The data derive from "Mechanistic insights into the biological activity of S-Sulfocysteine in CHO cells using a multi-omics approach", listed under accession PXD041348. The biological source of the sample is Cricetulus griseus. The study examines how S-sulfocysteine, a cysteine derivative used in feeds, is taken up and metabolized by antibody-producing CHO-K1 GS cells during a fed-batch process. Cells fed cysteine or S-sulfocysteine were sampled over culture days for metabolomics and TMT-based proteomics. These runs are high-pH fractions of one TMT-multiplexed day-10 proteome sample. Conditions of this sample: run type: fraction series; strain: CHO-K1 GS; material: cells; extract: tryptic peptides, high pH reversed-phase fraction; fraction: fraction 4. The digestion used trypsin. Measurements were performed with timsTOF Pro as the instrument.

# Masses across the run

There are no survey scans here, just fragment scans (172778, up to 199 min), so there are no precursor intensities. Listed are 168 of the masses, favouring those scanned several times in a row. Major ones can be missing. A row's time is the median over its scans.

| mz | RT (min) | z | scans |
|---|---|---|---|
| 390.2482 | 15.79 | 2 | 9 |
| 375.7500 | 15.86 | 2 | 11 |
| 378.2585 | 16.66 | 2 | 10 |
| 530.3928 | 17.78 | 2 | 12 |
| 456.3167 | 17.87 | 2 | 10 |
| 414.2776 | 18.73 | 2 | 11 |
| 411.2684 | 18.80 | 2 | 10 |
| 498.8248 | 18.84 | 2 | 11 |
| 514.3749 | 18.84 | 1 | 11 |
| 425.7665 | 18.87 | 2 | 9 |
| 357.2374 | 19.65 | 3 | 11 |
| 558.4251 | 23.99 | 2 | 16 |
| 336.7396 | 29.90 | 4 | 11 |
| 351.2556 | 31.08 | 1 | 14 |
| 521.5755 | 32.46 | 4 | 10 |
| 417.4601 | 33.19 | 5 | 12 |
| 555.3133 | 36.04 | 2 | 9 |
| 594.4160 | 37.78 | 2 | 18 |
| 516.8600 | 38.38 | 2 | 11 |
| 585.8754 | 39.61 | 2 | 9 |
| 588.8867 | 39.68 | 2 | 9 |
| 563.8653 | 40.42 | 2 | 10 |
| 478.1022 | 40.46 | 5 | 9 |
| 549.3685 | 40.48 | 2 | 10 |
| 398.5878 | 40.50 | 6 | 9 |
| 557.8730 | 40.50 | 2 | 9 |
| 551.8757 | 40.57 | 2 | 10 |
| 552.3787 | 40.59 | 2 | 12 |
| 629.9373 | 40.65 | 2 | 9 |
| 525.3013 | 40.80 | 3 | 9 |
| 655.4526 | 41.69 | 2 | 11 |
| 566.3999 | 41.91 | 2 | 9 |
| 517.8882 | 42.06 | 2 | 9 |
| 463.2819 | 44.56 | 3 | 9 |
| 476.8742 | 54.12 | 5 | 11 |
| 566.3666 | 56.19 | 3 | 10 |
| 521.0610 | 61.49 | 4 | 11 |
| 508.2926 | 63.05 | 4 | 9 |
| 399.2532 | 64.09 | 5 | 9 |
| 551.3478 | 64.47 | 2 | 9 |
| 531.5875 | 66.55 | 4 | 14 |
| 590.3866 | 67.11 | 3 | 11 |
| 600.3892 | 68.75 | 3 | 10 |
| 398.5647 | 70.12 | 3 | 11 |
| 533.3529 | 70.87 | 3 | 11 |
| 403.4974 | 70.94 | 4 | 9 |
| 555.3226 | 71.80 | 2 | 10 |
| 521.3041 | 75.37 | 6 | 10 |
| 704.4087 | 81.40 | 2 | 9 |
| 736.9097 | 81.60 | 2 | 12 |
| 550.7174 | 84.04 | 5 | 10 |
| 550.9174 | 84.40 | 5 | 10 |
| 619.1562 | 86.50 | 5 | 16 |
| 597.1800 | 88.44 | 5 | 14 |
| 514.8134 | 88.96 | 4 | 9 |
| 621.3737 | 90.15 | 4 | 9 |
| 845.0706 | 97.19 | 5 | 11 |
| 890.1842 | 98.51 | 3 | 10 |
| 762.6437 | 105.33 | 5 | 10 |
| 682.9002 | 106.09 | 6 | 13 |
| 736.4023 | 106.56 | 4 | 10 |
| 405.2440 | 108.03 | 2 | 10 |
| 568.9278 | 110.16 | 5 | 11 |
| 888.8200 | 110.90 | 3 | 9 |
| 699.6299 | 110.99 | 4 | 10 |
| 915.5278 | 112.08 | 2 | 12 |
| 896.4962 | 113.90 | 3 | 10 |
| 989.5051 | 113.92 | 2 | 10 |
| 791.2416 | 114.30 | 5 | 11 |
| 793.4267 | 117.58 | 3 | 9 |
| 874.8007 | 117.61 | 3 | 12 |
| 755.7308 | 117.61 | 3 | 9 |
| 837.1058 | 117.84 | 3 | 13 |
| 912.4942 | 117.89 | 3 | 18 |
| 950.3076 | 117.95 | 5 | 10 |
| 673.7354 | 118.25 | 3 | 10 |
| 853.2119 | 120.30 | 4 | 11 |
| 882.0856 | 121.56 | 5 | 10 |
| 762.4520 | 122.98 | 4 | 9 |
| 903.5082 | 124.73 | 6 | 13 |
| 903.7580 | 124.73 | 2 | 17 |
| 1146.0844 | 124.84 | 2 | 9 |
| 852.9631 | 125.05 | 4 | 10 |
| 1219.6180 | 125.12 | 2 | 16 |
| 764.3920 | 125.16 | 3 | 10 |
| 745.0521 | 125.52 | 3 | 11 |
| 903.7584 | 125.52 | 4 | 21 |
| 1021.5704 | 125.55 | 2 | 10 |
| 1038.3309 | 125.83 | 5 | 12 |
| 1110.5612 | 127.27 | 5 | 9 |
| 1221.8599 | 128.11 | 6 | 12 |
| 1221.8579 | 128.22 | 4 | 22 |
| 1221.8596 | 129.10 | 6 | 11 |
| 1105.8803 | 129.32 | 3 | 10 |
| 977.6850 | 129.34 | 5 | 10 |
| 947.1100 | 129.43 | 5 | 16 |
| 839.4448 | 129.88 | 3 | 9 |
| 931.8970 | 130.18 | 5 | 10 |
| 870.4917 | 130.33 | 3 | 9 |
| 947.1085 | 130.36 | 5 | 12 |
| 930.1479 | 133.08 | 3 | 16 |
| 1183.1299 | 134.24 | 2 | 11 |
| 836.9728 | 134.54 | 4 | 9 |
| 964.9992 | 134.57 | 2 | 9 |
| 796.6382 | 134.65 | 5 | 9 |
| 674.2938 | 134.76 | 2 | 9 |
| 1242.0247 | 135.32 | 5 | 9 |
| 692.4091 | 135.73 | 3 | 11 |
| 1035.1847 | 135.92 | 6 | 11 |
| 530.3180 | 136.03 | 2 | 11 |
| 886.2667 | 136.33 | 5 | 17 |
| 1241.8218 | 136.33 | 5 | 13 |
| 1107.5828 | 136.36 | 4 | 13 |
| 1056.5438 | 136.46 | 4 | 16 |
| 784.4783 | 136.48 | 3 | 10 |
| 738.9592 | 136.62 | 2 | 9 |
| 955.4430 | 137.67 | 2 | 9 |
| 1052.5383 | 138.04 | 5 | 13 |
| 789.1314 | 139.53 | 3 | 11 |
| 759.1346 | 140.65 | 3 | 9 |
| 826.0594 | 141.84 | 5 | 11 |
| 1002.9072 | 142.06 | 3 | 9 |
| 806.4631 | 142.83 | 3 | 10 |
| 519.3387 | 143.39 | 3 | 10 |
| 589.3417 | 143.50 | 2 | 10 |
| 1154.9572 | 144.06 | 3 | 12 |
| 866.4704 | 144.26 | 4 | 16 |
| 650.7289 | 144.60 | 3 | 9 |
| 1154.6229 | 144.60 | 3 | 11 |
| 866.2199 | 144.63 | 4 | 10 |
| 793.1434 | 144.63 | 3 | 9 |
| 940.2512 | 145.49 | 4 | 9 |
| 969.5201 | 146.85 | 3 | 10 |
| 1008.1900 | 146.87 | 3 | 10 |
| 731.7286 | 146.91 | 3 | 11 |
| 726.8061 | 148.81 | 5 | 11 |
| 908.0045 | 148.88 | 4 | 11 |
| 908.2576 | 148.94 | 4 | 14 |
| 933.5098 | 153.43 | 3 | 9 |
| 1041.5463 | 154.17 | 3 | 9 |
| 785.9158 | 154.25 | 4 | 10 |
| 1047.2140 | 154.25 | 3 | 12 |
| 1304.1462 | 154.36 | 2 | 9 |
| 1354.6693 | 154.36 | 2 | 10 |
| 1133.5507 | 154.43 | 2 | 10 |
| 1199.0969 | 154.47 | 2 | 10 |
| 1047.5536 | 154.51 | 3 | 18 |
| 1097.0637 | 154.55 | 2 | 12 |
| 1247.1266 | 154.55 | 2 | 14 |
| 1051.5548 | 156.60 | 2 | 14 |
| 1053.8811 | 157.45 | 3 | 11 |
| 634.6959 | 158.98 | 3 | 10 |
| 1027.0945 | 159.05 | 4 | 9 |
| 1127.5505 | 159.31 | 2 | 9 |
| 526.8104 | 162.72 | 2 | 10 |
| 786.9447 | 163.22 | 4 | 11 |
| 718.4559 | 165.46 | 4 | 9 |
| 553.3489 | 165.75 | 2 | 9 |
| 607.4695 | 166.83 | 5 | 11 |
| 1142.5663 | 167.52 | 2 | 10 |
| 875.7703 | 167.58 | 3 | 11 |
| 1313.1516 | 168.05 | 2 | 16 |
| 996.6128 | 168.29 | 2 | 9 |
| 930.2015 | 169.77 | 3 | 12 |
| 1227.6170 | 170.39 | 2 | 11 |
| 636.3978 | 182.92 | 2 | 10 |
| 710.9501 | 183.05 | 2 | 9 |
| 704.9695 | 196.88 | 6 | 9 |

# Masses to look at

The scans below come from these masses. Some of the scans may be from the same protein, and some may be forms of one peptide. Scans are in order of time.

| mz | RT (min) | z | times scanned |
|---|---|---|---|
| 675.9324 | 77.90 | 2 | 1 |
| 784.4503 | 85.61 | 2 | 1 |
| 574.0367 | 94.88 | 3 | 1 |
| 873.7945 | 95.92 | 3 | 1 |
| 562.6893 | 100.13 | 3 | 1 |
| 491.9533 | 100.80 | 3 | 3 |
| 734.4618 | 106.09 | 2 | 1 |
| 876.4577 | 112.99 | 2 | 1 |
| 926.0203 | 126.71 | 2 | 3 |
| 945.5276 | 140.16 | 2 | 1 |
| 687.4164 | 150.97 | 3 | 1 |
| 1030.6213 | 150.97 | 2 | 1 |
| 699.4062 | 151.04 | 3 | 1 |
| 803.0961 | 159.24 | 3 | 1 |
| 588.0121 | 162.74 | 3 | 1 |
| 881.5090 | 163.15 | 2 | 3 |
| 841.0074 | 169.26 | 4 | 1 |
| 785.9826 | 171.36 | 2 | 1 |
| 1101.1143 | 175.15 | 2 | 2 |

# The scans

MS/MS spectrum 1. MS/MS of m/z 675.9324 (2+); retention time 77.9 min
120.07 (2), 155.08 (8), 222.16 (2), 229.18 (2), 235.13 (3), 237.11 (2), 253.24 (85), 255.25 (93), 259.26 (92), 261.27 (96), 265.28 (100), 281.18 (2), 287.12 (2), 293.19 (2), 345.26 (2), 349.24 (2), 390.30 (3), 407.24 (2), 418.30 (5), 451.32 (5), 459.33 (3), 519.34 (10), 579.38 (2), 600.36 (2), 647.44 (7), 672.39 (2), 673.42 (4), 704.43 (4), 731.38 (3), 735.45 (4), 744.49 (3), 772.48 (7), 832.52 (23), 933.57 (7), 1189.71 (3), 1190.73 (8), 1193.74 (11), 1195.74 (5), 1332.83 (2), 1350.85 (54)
Peak assignments: 451.32 (y1 +K[+304.2071]); 579.38 (y2 +Q); 832.52 (y5 +PGV); 933.57 (y6 +T); 418.30 (b1 +[+304.2071]-L); 519.34 (b2 +T); 673.42 (b4 +PG); 772.48 (b5 +V); 390.30 (a1); 744.49 (a5); 1350.85 (p)
Proposed peptide: [+304.2071]-LTPGVQK[+304.2071]
Reliability: good, 90%

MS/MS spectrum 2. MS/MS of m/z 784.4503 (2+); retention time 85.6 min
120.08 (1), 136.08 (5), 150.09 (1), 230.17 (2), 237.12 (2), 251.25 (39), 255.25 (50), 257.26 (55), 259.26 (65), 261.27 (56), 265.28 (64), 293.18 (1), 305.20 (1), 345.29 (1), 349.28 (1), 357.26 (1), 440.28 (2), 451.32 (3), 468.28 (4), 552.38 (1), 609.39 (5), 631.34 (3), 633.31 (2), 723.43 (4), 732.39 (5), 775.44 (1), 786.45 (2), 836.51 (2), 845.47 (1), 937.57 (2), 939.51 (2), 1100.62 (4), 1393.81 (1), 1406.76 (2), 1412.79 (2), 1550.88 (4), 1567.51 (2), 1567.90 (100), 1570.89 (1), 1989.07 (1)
Peak assignments: 451.32 (y1 +K[+304.2071]); 552.38 (y2 +T); 609.39 (y3 +G); 723.43 (y4 +N); 836.51 (y5 +L); 937.57 (y6 +T); 1100.62 (y7 +Y); 468.28 (b1 +[+304.2071]-Y); 631.34 (b2 +Y); 732.39 (b3 +T); 845.47 (b4 +L); 440.28 (a1); 1567.90 (p); 136.08 (imm(Y))
Proposed peptide: [+304.2071]-YYTLNGTK[+304.2071]
Reliability: good, 90%

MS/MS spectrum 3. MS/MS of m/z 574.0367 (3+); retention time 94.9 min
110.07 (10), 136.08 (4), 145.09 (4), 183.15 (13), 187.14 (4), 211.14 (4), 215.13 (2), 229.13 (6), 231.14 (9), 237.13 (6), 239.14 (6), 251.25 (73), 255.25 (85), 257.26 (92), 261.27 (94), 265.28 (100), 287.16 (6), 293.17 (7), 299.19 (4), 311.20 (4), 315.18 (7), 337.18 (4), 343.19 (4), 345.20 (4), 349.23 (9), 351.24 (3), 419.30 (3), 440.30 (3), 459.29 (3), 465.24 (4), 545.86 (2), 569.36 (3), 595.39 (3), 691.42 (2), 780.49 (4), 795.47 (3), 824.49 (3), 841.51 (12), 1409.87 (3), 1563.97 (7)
Peak assignments: 841.51 (y7); 440.30 (b3++ +[+304.2071]-AAK[+304.2071]); 824.49 (y7-NH3); 419.30 (a2)
Proposed peptide: [+304.2071]-AAK[+304.2071]PLLTLER
Reliability: tentative, 60%

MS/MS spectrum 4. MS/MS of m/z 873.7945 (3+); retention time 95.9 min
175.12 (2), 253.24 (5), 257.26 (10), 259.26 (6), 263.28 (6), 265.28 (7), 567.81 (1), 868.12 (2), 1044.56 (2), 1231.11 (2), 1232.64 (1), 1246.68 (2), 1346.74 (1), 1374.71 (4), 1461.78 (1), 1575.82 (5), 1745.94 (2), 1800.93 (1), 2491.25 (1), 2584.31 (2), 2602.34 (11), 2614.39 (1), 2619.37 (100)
Peak assignments: 175.12 (y1 +R); 1044.56 (y8); 1246.68 (b8); 1461.78 (b10 +QS); 1575.82 (b11 +N); 1800.93 (b13 +PQ); 868.12 (p-NH3+++); 2619.37 (p)
Proposed peptide: [+304.2071]-IRENMANLQSNPQQQQLFR
Reliability: good, 90%

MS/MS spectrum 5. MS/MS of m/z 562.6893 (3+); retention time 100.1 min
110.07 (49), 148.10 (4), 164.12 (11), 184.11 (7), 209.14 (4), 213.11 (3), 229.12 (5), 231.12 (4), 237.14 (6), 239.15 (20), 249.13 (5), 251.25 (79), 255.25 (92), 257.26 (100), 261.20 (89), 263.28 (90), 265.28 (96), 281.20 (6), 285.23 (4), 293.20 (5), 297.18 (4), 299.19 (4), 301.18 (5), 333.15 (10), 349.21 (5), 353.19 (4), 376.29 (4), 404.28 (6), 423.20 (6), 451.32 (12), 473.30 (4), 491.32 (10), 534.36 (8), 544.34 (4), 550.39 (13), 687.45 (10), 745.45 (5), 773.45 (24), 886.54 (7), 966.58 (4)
Peak assignments: 451.32 (y1 +K[+304.2071]); 550.39 (y2 +V); 687.45 (y3 +H); 404.28 (b1 +[+304.2071]-V); 491.32 (b2 +S); 773.45 (b5 +APN); 886.54 (b6 +L); 473.30 (b2-H2O); 544.34 (b3-H2O); 376.29 (a1); 534.36 (a3); 745.45 (a5); 110.07 (imm(H))
Proposed peptide: [+304.2071]-VSAPNLLHVK[+304.2071]
Reliability: firm, 99%

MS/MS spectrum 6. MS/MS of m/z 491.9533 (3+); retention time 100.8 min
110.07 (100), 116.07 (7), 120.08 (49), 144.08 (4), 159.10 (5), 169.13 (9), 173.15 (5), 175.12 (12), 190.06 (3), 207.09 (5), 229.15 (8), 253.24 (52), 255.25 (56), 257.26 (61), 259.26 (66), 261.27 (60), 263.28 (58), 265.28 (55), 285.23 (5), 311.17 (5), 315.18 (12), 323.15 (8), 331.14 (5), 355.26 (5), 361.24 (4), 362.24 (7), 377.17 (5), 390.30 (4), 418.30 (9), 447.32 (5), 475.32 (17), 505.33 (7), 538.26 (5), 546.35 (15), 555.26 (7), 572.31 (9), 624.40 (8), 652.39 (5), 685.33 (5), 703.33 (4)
Peak assignments: 175.12 (y1 +R); 555.26 (y4 +NHE); 362.24 (b1 +[+304.2071]-G); 475.32 (b2 +I); 546.35 (b3 +A); 447.32 (a2); 110.07 (imm(H)); 120.08 (imm(F))
Proposed peptide: [+304.2071]-GIALIFNHER
Reliability: firm, 98%

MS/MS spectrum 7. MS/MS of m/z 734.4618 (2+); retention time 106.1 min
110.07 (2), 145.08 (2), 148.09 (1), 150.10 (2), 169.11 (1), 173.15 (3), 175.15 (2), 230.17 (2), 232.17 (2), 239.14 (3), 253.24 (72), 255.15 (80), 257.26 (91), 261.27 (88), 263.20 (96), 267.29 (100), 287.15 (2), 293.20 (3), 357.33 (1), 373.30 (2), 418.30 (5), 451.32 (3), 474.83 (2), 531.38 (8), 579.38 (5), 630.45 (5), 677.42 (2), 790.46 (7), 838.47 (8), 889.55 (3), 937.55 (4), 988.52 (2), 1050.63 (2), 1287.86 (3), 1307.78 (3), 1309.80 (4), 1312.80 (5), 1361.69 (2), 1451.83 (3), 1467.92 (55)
Peak assignments: 451.32 (y1 +K[+304.2071]); 579.38 (y2 +Q); 838.47 (y4 +C[+57.0215]V); 937.55 (y5 +V); 1050.63 (y6 +L); 418.30 (b1 +[+304.2071]-I); 531.38 (b2 +L); 630.45 (b3 +V); 889.55 (b5 +C[+57.0215]V); 1467.92 (p)
Proposed peptide: [+304.2071]-ILVC[+57.0215]VQK[+304.2071]
Reliability: good, 90%

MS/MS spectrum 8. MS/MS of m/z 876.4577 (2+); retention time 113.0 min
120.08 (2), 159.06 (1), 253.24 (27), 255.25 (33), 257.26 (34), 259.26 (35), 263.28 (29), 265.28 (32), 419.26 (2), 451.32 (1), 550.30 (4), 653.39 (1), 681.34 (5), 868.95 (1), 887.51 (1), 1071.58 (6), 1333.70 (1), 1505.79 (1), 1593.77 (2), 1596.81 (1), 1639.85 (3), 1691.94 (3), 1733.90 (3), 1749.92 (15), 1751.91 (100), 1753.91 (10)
Peak assignments: 451.32 (y1 +K[+304.2071]); 653.39 (y3 +AM); 887.51 (y5 +SF); 1071.58 (y7 +PS); 419.26 (b1 +[+304.2071]-N); 550.30 (b2 +M); 681.34 (b3 +M); 1751.91 (p); 120.08 (imm(F))
Proposed peptide: [+304.2071]-NMMPSSFAMK[+304.2071]
Reliability: good, 90%

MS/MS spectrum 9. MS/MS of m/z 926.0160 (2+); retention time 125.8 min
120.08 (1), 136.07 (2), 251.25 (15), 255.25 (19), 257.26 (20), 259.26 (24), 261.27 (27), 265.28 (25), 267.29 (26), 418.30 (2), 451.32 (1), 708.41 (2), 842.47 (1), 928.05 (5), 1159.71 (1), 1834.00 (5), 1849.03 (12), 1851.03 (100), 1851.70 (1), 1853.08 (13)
Peak assignments: 451.32 (y1 +K[+304.2071]); 708.41 (y3 +QE); 418.30 (b1 +[+304.2071]-I); 842.47 (b4 +YNF); 1851.03 (p); 120.08 (imm(F)); 136.07 (imm(Y))
Proposed peptide: [+304.2071]-IYNFGMIQEK[+304.2071]
Reliability: good, 90%

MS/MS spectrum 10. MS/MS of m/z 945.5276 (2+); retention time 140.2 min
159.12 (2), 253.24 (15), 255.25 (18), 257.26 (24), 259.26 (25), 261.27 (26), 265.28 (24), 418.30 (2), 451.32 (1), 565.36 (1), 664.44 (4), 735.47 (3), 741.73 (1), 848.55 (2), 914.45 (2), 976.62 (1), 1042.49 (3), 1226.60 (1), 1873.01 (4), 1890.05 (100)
Peak assignments: 451.32 (y1 +K[+304.2071]); 914.45 (y5); 1042.49 (y6 +Q); 1226.60 (y8 +AL); 418.30 (b1 +[+304.2071]-L); 565.36 (b2 +F); 664.44 (b3 +V); 735.47 (b4 +A); 848.55 (b5 +L); 976.62 (b6 +Q); 1890.05 (p)
Proposed peptide: [+304.2071]-LFVALQGC[+57.0215]MDK[+304.2071]
Reliability: good, 90%

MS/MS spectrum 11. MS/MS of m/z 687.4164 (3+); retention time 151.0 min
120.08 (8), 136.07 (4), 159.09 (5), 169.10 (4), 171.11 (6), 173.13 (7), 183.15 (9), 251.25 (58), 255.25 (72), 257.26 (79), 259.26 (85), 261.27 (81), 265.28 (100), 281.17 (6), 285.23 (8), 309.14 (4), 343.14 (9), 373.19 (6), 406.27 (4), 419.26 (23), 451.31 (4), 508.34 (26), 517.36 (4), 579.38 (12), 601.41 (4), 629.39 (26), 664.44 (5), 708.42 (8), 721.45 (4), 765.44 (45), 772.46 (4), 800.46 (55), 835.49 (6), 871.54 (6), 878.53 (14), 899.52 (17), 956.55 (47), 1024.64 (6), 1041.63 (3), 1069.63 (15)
Peak assignments: 451.31 (y1 +K[+304.2071]); 508.34 (y2 +G); 579.38 (y3 +A); 708.42 (y4 +E); 765.44 (y5 +G); 878.53 (y6 +I); 419.26 (b1 +[+304.2071]-N); 629.39 (b3 +PL); 800.46 (b5 +GN); 899.52 (b6 +V); 956.55 (b7 +G); 1069.63 (b8 +L); 772.46 (a5); 1041.63 (a8)
Proposed peptide: [+304.2071]-NPLGNVGLLIGEAGK[+304.2071]
Reliability: firm, 99%

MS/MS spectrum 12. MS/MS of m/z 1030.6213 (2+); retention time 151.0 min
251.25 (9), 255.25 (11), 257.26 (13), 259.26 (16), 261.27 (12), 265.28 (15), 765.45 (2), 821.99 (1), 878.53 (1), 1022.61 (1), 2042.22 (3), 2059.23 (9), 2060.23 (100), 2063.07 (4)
Peak assignments: 765.45 (y5); 878.53 (y6 +I); 2060.23 (p)
Proposed peptide: [+304.2071]-NPLGNVGLLIGEAGK[+304.2071]
Reliability: tentative, 60%

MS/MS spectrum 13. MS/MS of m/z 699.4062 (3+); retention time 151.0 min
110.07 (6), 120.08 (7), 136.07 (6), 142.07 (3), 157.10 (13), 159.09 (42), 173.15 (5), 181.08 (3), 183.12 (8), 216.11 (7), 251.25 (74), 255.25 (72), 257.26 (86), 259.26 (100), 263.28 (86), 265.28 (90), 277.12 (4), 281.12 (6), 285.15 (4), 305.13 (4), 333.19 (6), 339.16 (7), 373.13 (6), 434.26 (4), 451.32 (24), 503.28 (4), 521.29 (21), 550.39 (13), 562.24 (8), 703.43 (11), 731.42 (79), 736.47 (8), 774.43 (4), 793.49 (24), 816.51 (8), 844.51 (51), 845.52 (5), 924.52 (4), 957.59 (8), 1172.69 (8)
Peak assignments: 451.32 (y1 +K[+304.2071]); 550.39 (y2 +V); 736.47 (y3 +W); 793.49 (y4 +G); 924.52 (y5 +M); 434.26 (b1 +[+304.2071]-E); 521.29 (b2 +S); 731.42 (b4 +PL); 844.51 (b5 +I); 957.59 (b6 +I); 1172.69 (b8 +NT); 503.28 (b2-H2O); 703.43 (a4); 816.51 (a5); 159.09 (imm(W))
Proposed peptide: [+304.2071]-ESPLIINTMGWVK[+304.2071]
Reliability: firm, 99%

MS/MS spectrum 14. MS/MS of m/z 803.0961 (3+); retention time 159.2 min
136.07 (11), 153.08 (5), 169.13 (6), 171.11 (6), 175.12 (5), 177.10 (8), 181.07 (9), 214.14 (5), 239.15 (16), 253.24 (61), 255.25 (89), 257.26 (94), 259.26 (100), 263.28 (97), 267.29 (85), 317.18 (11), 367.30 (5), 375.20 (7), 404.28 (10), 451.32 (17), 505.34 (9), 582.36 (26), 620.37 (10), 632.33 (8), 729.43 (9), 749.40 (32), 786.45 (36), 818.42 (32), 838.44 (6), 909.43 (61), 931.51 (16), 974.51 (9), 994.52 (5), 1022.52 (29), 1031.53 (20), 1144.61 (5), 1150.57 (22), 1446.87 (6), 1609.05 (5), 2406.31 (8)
Peak assignments: 451.32 (y1 +K[+304.2071]); 582.36 (y2 +M); 729.43 (y3 +F); 786.45 (y4 +G); 974.51 (y6 +GM); 1031.53 (y7 +G); 1144.61 (y8 +L); 404.28 (b1 +[+304.2071]-V); 505.34 (b2 +T); 620.37 (b3 +D); 749.40 (b4 +E); 909.43 (b5 +C[+57.0215]); 1022.52 (b6 +I); 1150.57 (b7 +Q); 994.52 (a6)
Proposed peptide: [+304.2071]-VTDEC[+57.0215]IQILGGMGFMK[+304.2071]
Reliability: firm, 99%

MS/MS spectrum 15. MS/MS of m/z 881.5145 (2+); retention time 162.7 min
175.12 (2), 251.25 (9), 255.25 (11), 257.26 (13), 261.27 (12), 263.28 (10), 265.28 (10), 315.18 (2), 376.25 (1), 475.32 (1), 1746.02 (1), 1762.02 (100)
Peak assignments: 175.12 (y1 +R); 376.25 (b1 +[+304.2071]-A); 475.32 (b2 +V); 1762.02 (p)
Proposed peptide: [+304.2071]-AVLAELNASLLGMR
Reliability: tentative, 60%

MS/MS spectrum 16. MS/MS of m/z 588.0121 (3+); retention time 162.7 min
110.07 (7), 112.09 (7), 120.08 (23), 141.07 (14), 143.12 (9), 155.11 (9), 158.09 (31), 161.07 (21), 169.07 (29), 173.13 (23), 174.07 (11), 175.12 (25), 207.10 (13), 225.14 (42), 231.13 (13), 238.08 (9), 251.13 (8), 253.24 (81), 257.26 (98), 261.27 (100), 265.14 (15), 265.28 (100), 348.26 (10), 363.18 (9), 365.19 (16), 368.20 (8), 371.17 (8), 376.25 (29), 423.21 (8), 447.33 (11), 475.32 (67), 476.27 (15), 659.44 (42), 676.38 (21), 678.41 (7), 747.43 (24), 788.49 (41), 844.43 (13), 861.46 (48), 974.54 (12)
Peak assignments: 175.12 (y1 +R); 363.18 (y3 +GM); 476.27 (y4 +L); 676.38 (y6 +SL); 747.43 (y7 +A); 861.46 (y8 +N); 974.54 (y9 +L); 376.25 (b1 +[+304.2071]-A); 475.32 (b2 +V); 659.44 (b4 +LA); 788.49 (b5 +E); 158.09 (y1-NH3); 844.43 (y8-NH3); 348.26 (a1); 447.33 (a2); 112.09 (imm(R-NH3))
Proposed peptide: [+304.2071]-AVLAELNASLLGMR
Reliability: firm, 99%

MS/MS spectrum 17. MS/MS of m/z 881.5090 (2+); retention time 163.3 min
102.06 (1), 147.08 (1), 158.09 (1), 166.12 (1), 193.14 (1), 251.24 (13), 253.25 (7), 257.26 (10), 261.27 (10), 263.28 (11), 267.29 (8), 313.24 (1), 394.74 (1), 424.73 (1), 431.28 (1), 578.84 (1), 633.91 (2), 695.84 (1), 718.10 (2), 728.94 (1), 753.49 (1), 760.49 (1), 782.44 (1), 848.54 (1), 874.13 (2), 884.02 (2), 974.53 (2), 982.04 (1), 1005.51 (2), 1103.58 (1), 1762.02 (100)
Peak assignments: 974.53 (y9); 1103.58 (y10 +E); 158.09 (y1-NH3); 1762.02 (p); 102.06 (imm(E))
Proposed peptide: [+304.2071]-AVLAELNASLLGMR
Reliability: tentative, 60%

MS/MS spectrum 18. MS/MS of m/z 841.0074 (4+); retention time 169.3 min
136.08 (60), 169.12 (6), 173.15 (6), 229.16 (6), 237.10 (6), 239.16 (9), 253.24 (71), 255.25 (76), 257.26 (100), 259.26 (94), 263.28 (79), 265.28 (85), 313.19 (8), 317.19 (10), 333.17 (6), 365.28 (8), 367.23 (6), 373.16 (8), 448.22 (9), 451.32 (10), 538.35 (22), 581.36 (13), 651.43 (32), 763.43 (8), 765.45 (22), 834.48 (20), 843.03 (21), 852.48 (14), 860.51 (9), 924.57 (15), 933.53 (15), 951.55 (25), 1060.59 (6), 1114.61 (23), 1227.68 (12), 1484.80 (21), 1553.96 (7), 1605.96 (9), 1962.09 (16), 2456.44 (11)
Peak assignments: 451.32 (y1 +K[+304.2071]); 765.45 (y5); 581.36 (y9++); 1060.59 (b8); 1605.96 (b10 +LK[+304.2071]); 860.51 (b11++ +N)
Proposed peptide: [+304.2071]-ELTGLGNALK[+304.2071]NPLGNVGLLIGEAGK[+304.2071]
Reliability: good, 90%

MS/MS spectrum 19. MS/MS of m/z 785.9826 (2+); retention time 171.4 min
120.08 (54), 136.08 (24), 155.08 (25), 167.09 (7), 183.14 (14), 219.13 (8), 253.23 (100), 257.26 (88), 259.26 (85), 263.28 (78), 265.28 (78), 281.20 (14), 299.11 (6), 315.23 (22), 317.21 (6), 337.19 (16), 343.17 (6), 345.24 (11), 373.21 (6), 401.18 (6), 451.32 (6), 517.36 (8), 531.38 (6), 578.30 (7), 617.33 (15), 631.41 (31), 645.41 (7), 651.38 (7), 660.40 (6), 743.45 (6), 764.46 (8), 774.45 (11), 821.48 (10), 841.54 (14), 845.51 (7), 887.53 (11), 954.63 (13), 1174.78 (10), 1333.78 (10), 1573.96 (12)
Peak assignments: 617.33 (y6); 517.36 (b2 +[+304.2071]-VL); 631.41 (b3 +N); 841.54 (b5 +PL); 954.63 (b6 +L); 136.08 (imm(Y))
Proposed peptide: [+304.2071]-VLNPLLPYGPAL
Reliability: tentative, 55%

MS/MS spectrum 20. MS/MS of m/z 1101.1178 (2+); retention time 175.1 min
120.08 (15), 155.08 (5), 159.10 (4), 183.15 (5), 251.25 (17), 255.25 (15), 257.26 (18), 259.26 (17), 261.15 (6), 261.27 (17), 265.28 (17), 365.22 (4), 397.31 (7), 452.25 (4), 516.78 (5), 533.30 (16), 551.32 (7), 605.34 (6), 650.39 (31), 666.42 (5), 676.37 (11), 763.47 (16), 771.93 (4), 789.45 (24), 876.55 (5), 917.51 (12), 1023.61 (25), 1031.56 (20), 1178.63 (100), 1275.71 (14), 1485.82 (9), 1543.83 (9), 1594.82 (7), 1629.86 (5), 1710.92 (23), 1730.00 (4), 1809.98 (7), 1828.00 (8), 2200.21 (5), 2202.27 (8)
Peak assignments: 261.15 (y2 +LE); 1023.61 (y10); 605.34 (b2 +[+304.2071]-NW); 676.37 (b3 +A); 789.45 (b4 +I); 917.51 (b5 +Q); 1031.56 (b6 +N); 1178.63 (b7 +F); 1485.82 (b10 +PPL); 1629.86 (b12 +GS); 1828.00 (b14 +VV); 1710.92 (b13-H2O); 1809.98 (b14-H2O); 365.22 (PPLG internal); 452.25 (PPLGS internal); 551.32 (PPLGSV internal); 120.08 (imm(F))
Proposed peptide: [+304.2071]-NWAIQNFPPLGSVVLLE
Reliability: firm, 99%

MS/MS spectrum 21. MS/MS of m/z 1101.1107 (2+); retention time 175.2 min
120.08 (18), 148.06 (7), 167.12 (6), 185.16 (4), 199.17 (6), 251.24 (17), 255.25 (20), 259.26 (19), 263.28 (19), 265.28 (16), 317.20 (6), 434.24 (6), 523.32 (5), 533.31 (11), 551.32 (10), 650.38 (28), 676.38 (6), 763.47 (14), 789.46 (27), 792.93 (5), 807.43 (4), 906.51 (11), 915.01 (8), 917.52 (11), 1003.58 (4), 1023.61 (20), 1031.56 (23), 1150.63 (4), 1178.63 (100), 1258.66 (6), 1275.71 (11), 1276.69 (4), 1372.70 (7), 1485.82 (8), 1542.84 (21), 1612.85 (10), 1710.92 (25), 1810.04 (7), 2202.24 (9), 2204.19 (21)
The same precursor as scan 20 and at about the same time. Recurring here: that scan's b3, b4, b5, b6, b7, b10 and y10.
Peak assignments: 148.06 (y1 +E); 1023.61 (y10); 676.38 (b3 +[+304.2071]-NWA); 789.46 (b4 +I); 917.52 (b5 +Q); 1031.56 (b6 +N); 1178.63 (b7 +F); 1485.82 (b10 +PPL); 1542.84 (b11 +G); 1258.66 (b8-NH3); 1612.85 (b12-NH3); 1710.92 (b13-H2O); 1150.63 (a7); 551.32 (PPLGSV internal); 120.08 (imm(F))
Proposed peptide: [+304.2071]-NWAIQNFPPLGSVVLLE
Reliability: firm, 99%

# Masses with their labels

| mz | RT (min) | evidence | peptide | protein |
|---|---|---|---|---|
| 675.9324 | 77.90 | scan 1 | [+304.2071]-LTPGVQK[+304.2071] | Ribosome quality control complex subunit NEMF (A0A8C2MHG6) |
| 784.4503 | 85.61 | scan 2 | [+304.2071]-YYTLNGTK[+304.2071] | Acadvl |
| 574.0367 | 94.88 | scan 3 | [+304.2071]-AAK[+304.2071]PLLTLER (uncertain) | Ribosome quality control complex subunit NEMF (A0A8C2MHG6), if the peptide is right |
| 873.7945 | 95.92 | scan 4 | [+304.2071]-IRENMANLQSNPQQQQLFR | Acadvl |
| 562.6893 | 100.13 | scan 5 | [+304.2071]-VSAPNLLHVK[+304.2071] | Ribosome quality control complex subunit NEMF (A0A8C2MHG6) |
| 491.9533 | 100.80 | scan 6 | [+304.2071]-GIALIFNHER | Caspase-6 (A0A061ILV3) |
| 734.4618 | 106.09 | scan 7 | [+304.2071]-ILVC[+57.0215]VQK[+304.2071] | Ribosome quality control complex subunit NEMF (A0A8C2MHG6) |
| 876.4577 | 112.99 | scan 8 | [+304.2071]-NMMPSSFAMK[+304.2071] | Ribosome quality control complex subunit NEMF (A0A8C2MHG6) |
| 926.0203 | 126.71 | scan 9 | [+304.2071]-IYNFGMIQEK[+304.2071] | Acadvl |
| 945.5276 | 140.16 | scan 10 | [+304.2071]-LFVALQGC[+57.0215]MDK[+304.2071] | Acadvl |
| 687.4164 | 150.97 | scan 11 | [+304.2071]-NPLGNVGLLIGEAGK[+304.2071] | Acadvl |
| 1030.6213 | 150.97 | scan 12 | [+304.2071]-NPLGNVGLLIGEAGK[+304.2071] (uncertain) | Acadvl, if the peptide is right |
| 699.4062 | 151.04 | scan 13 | [+304.2071]-ESPLIINTMGWVK[+304.2071] | Polynucleotide 5'-hydroxyl-kinase NOL9 (A0A8C2QN95) |
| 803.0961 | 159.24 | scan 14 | [+304.2071]-VTDEC[+57.0215]IQILGGMGFMK[+304.2071] | Acadvl |
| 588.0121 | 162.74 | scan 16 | [+304.2071]-AVLAELNASLLGMR | Ribosome quality control complex subunit NEMF (A0A8C2MHG6) |
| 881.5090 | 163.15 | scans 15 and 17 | [+304.2071]-AVLAELNASLLGMR (uncertain) | Ribosome quality control complex subunit NEMF (A0A8C2MHG6), if the peptide is right |
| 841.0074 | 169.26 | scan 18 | [+304.2071]-ELTGLGNALK[+304.2071]NPLGNVGLLIGEAGK[+304.2071] | Acadvl |
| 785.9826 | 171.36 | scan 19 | [+304.2071]-VLNPLLPYGPAL (uncertain) | Ribosome quality control complex subunit NEMF (A0A8C2MHG6), if the peptide is right |
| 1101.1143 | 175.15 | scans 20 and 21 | [+304.2071]-NWAIQNFPPLGSVVLLE | Polynucleotide 5'-hydroxyl-kinase NOL9 (A0A8C2QN95) |

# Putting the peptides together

- Scans 1, 5, 7, 8 and 16: 5 peptides of Ribosome quality control complex subunit NEMF (LOC100771080, A0A8C2MHG6). These scans cover residues 12-25, 68-77, 225-231, 1012-1018 and 1062-1071 of its 1073 residues. Scans 3, 15, 17 and 19 may belong here too.
- Scans 2, 4, 9, 10, 11, 14 and 18: 7 peptides of Very long-chain specific acyl-CoA dehydrogenase, mitochondrial (Acadvl, G3GYA2). These scans cover residues 237-244, 370-379, 426-441, 467-477, 480-504 and 611-629 of its 652 residues. Scan 12 may belong here too.
- Scans 13, 20 and 21: 2 peptides of Polynucleotide 5'-hydroxyl-kinase NOL9 (A0A8C2QN95). These scans cover residues 351-367 and 539-551 of its 836 residues.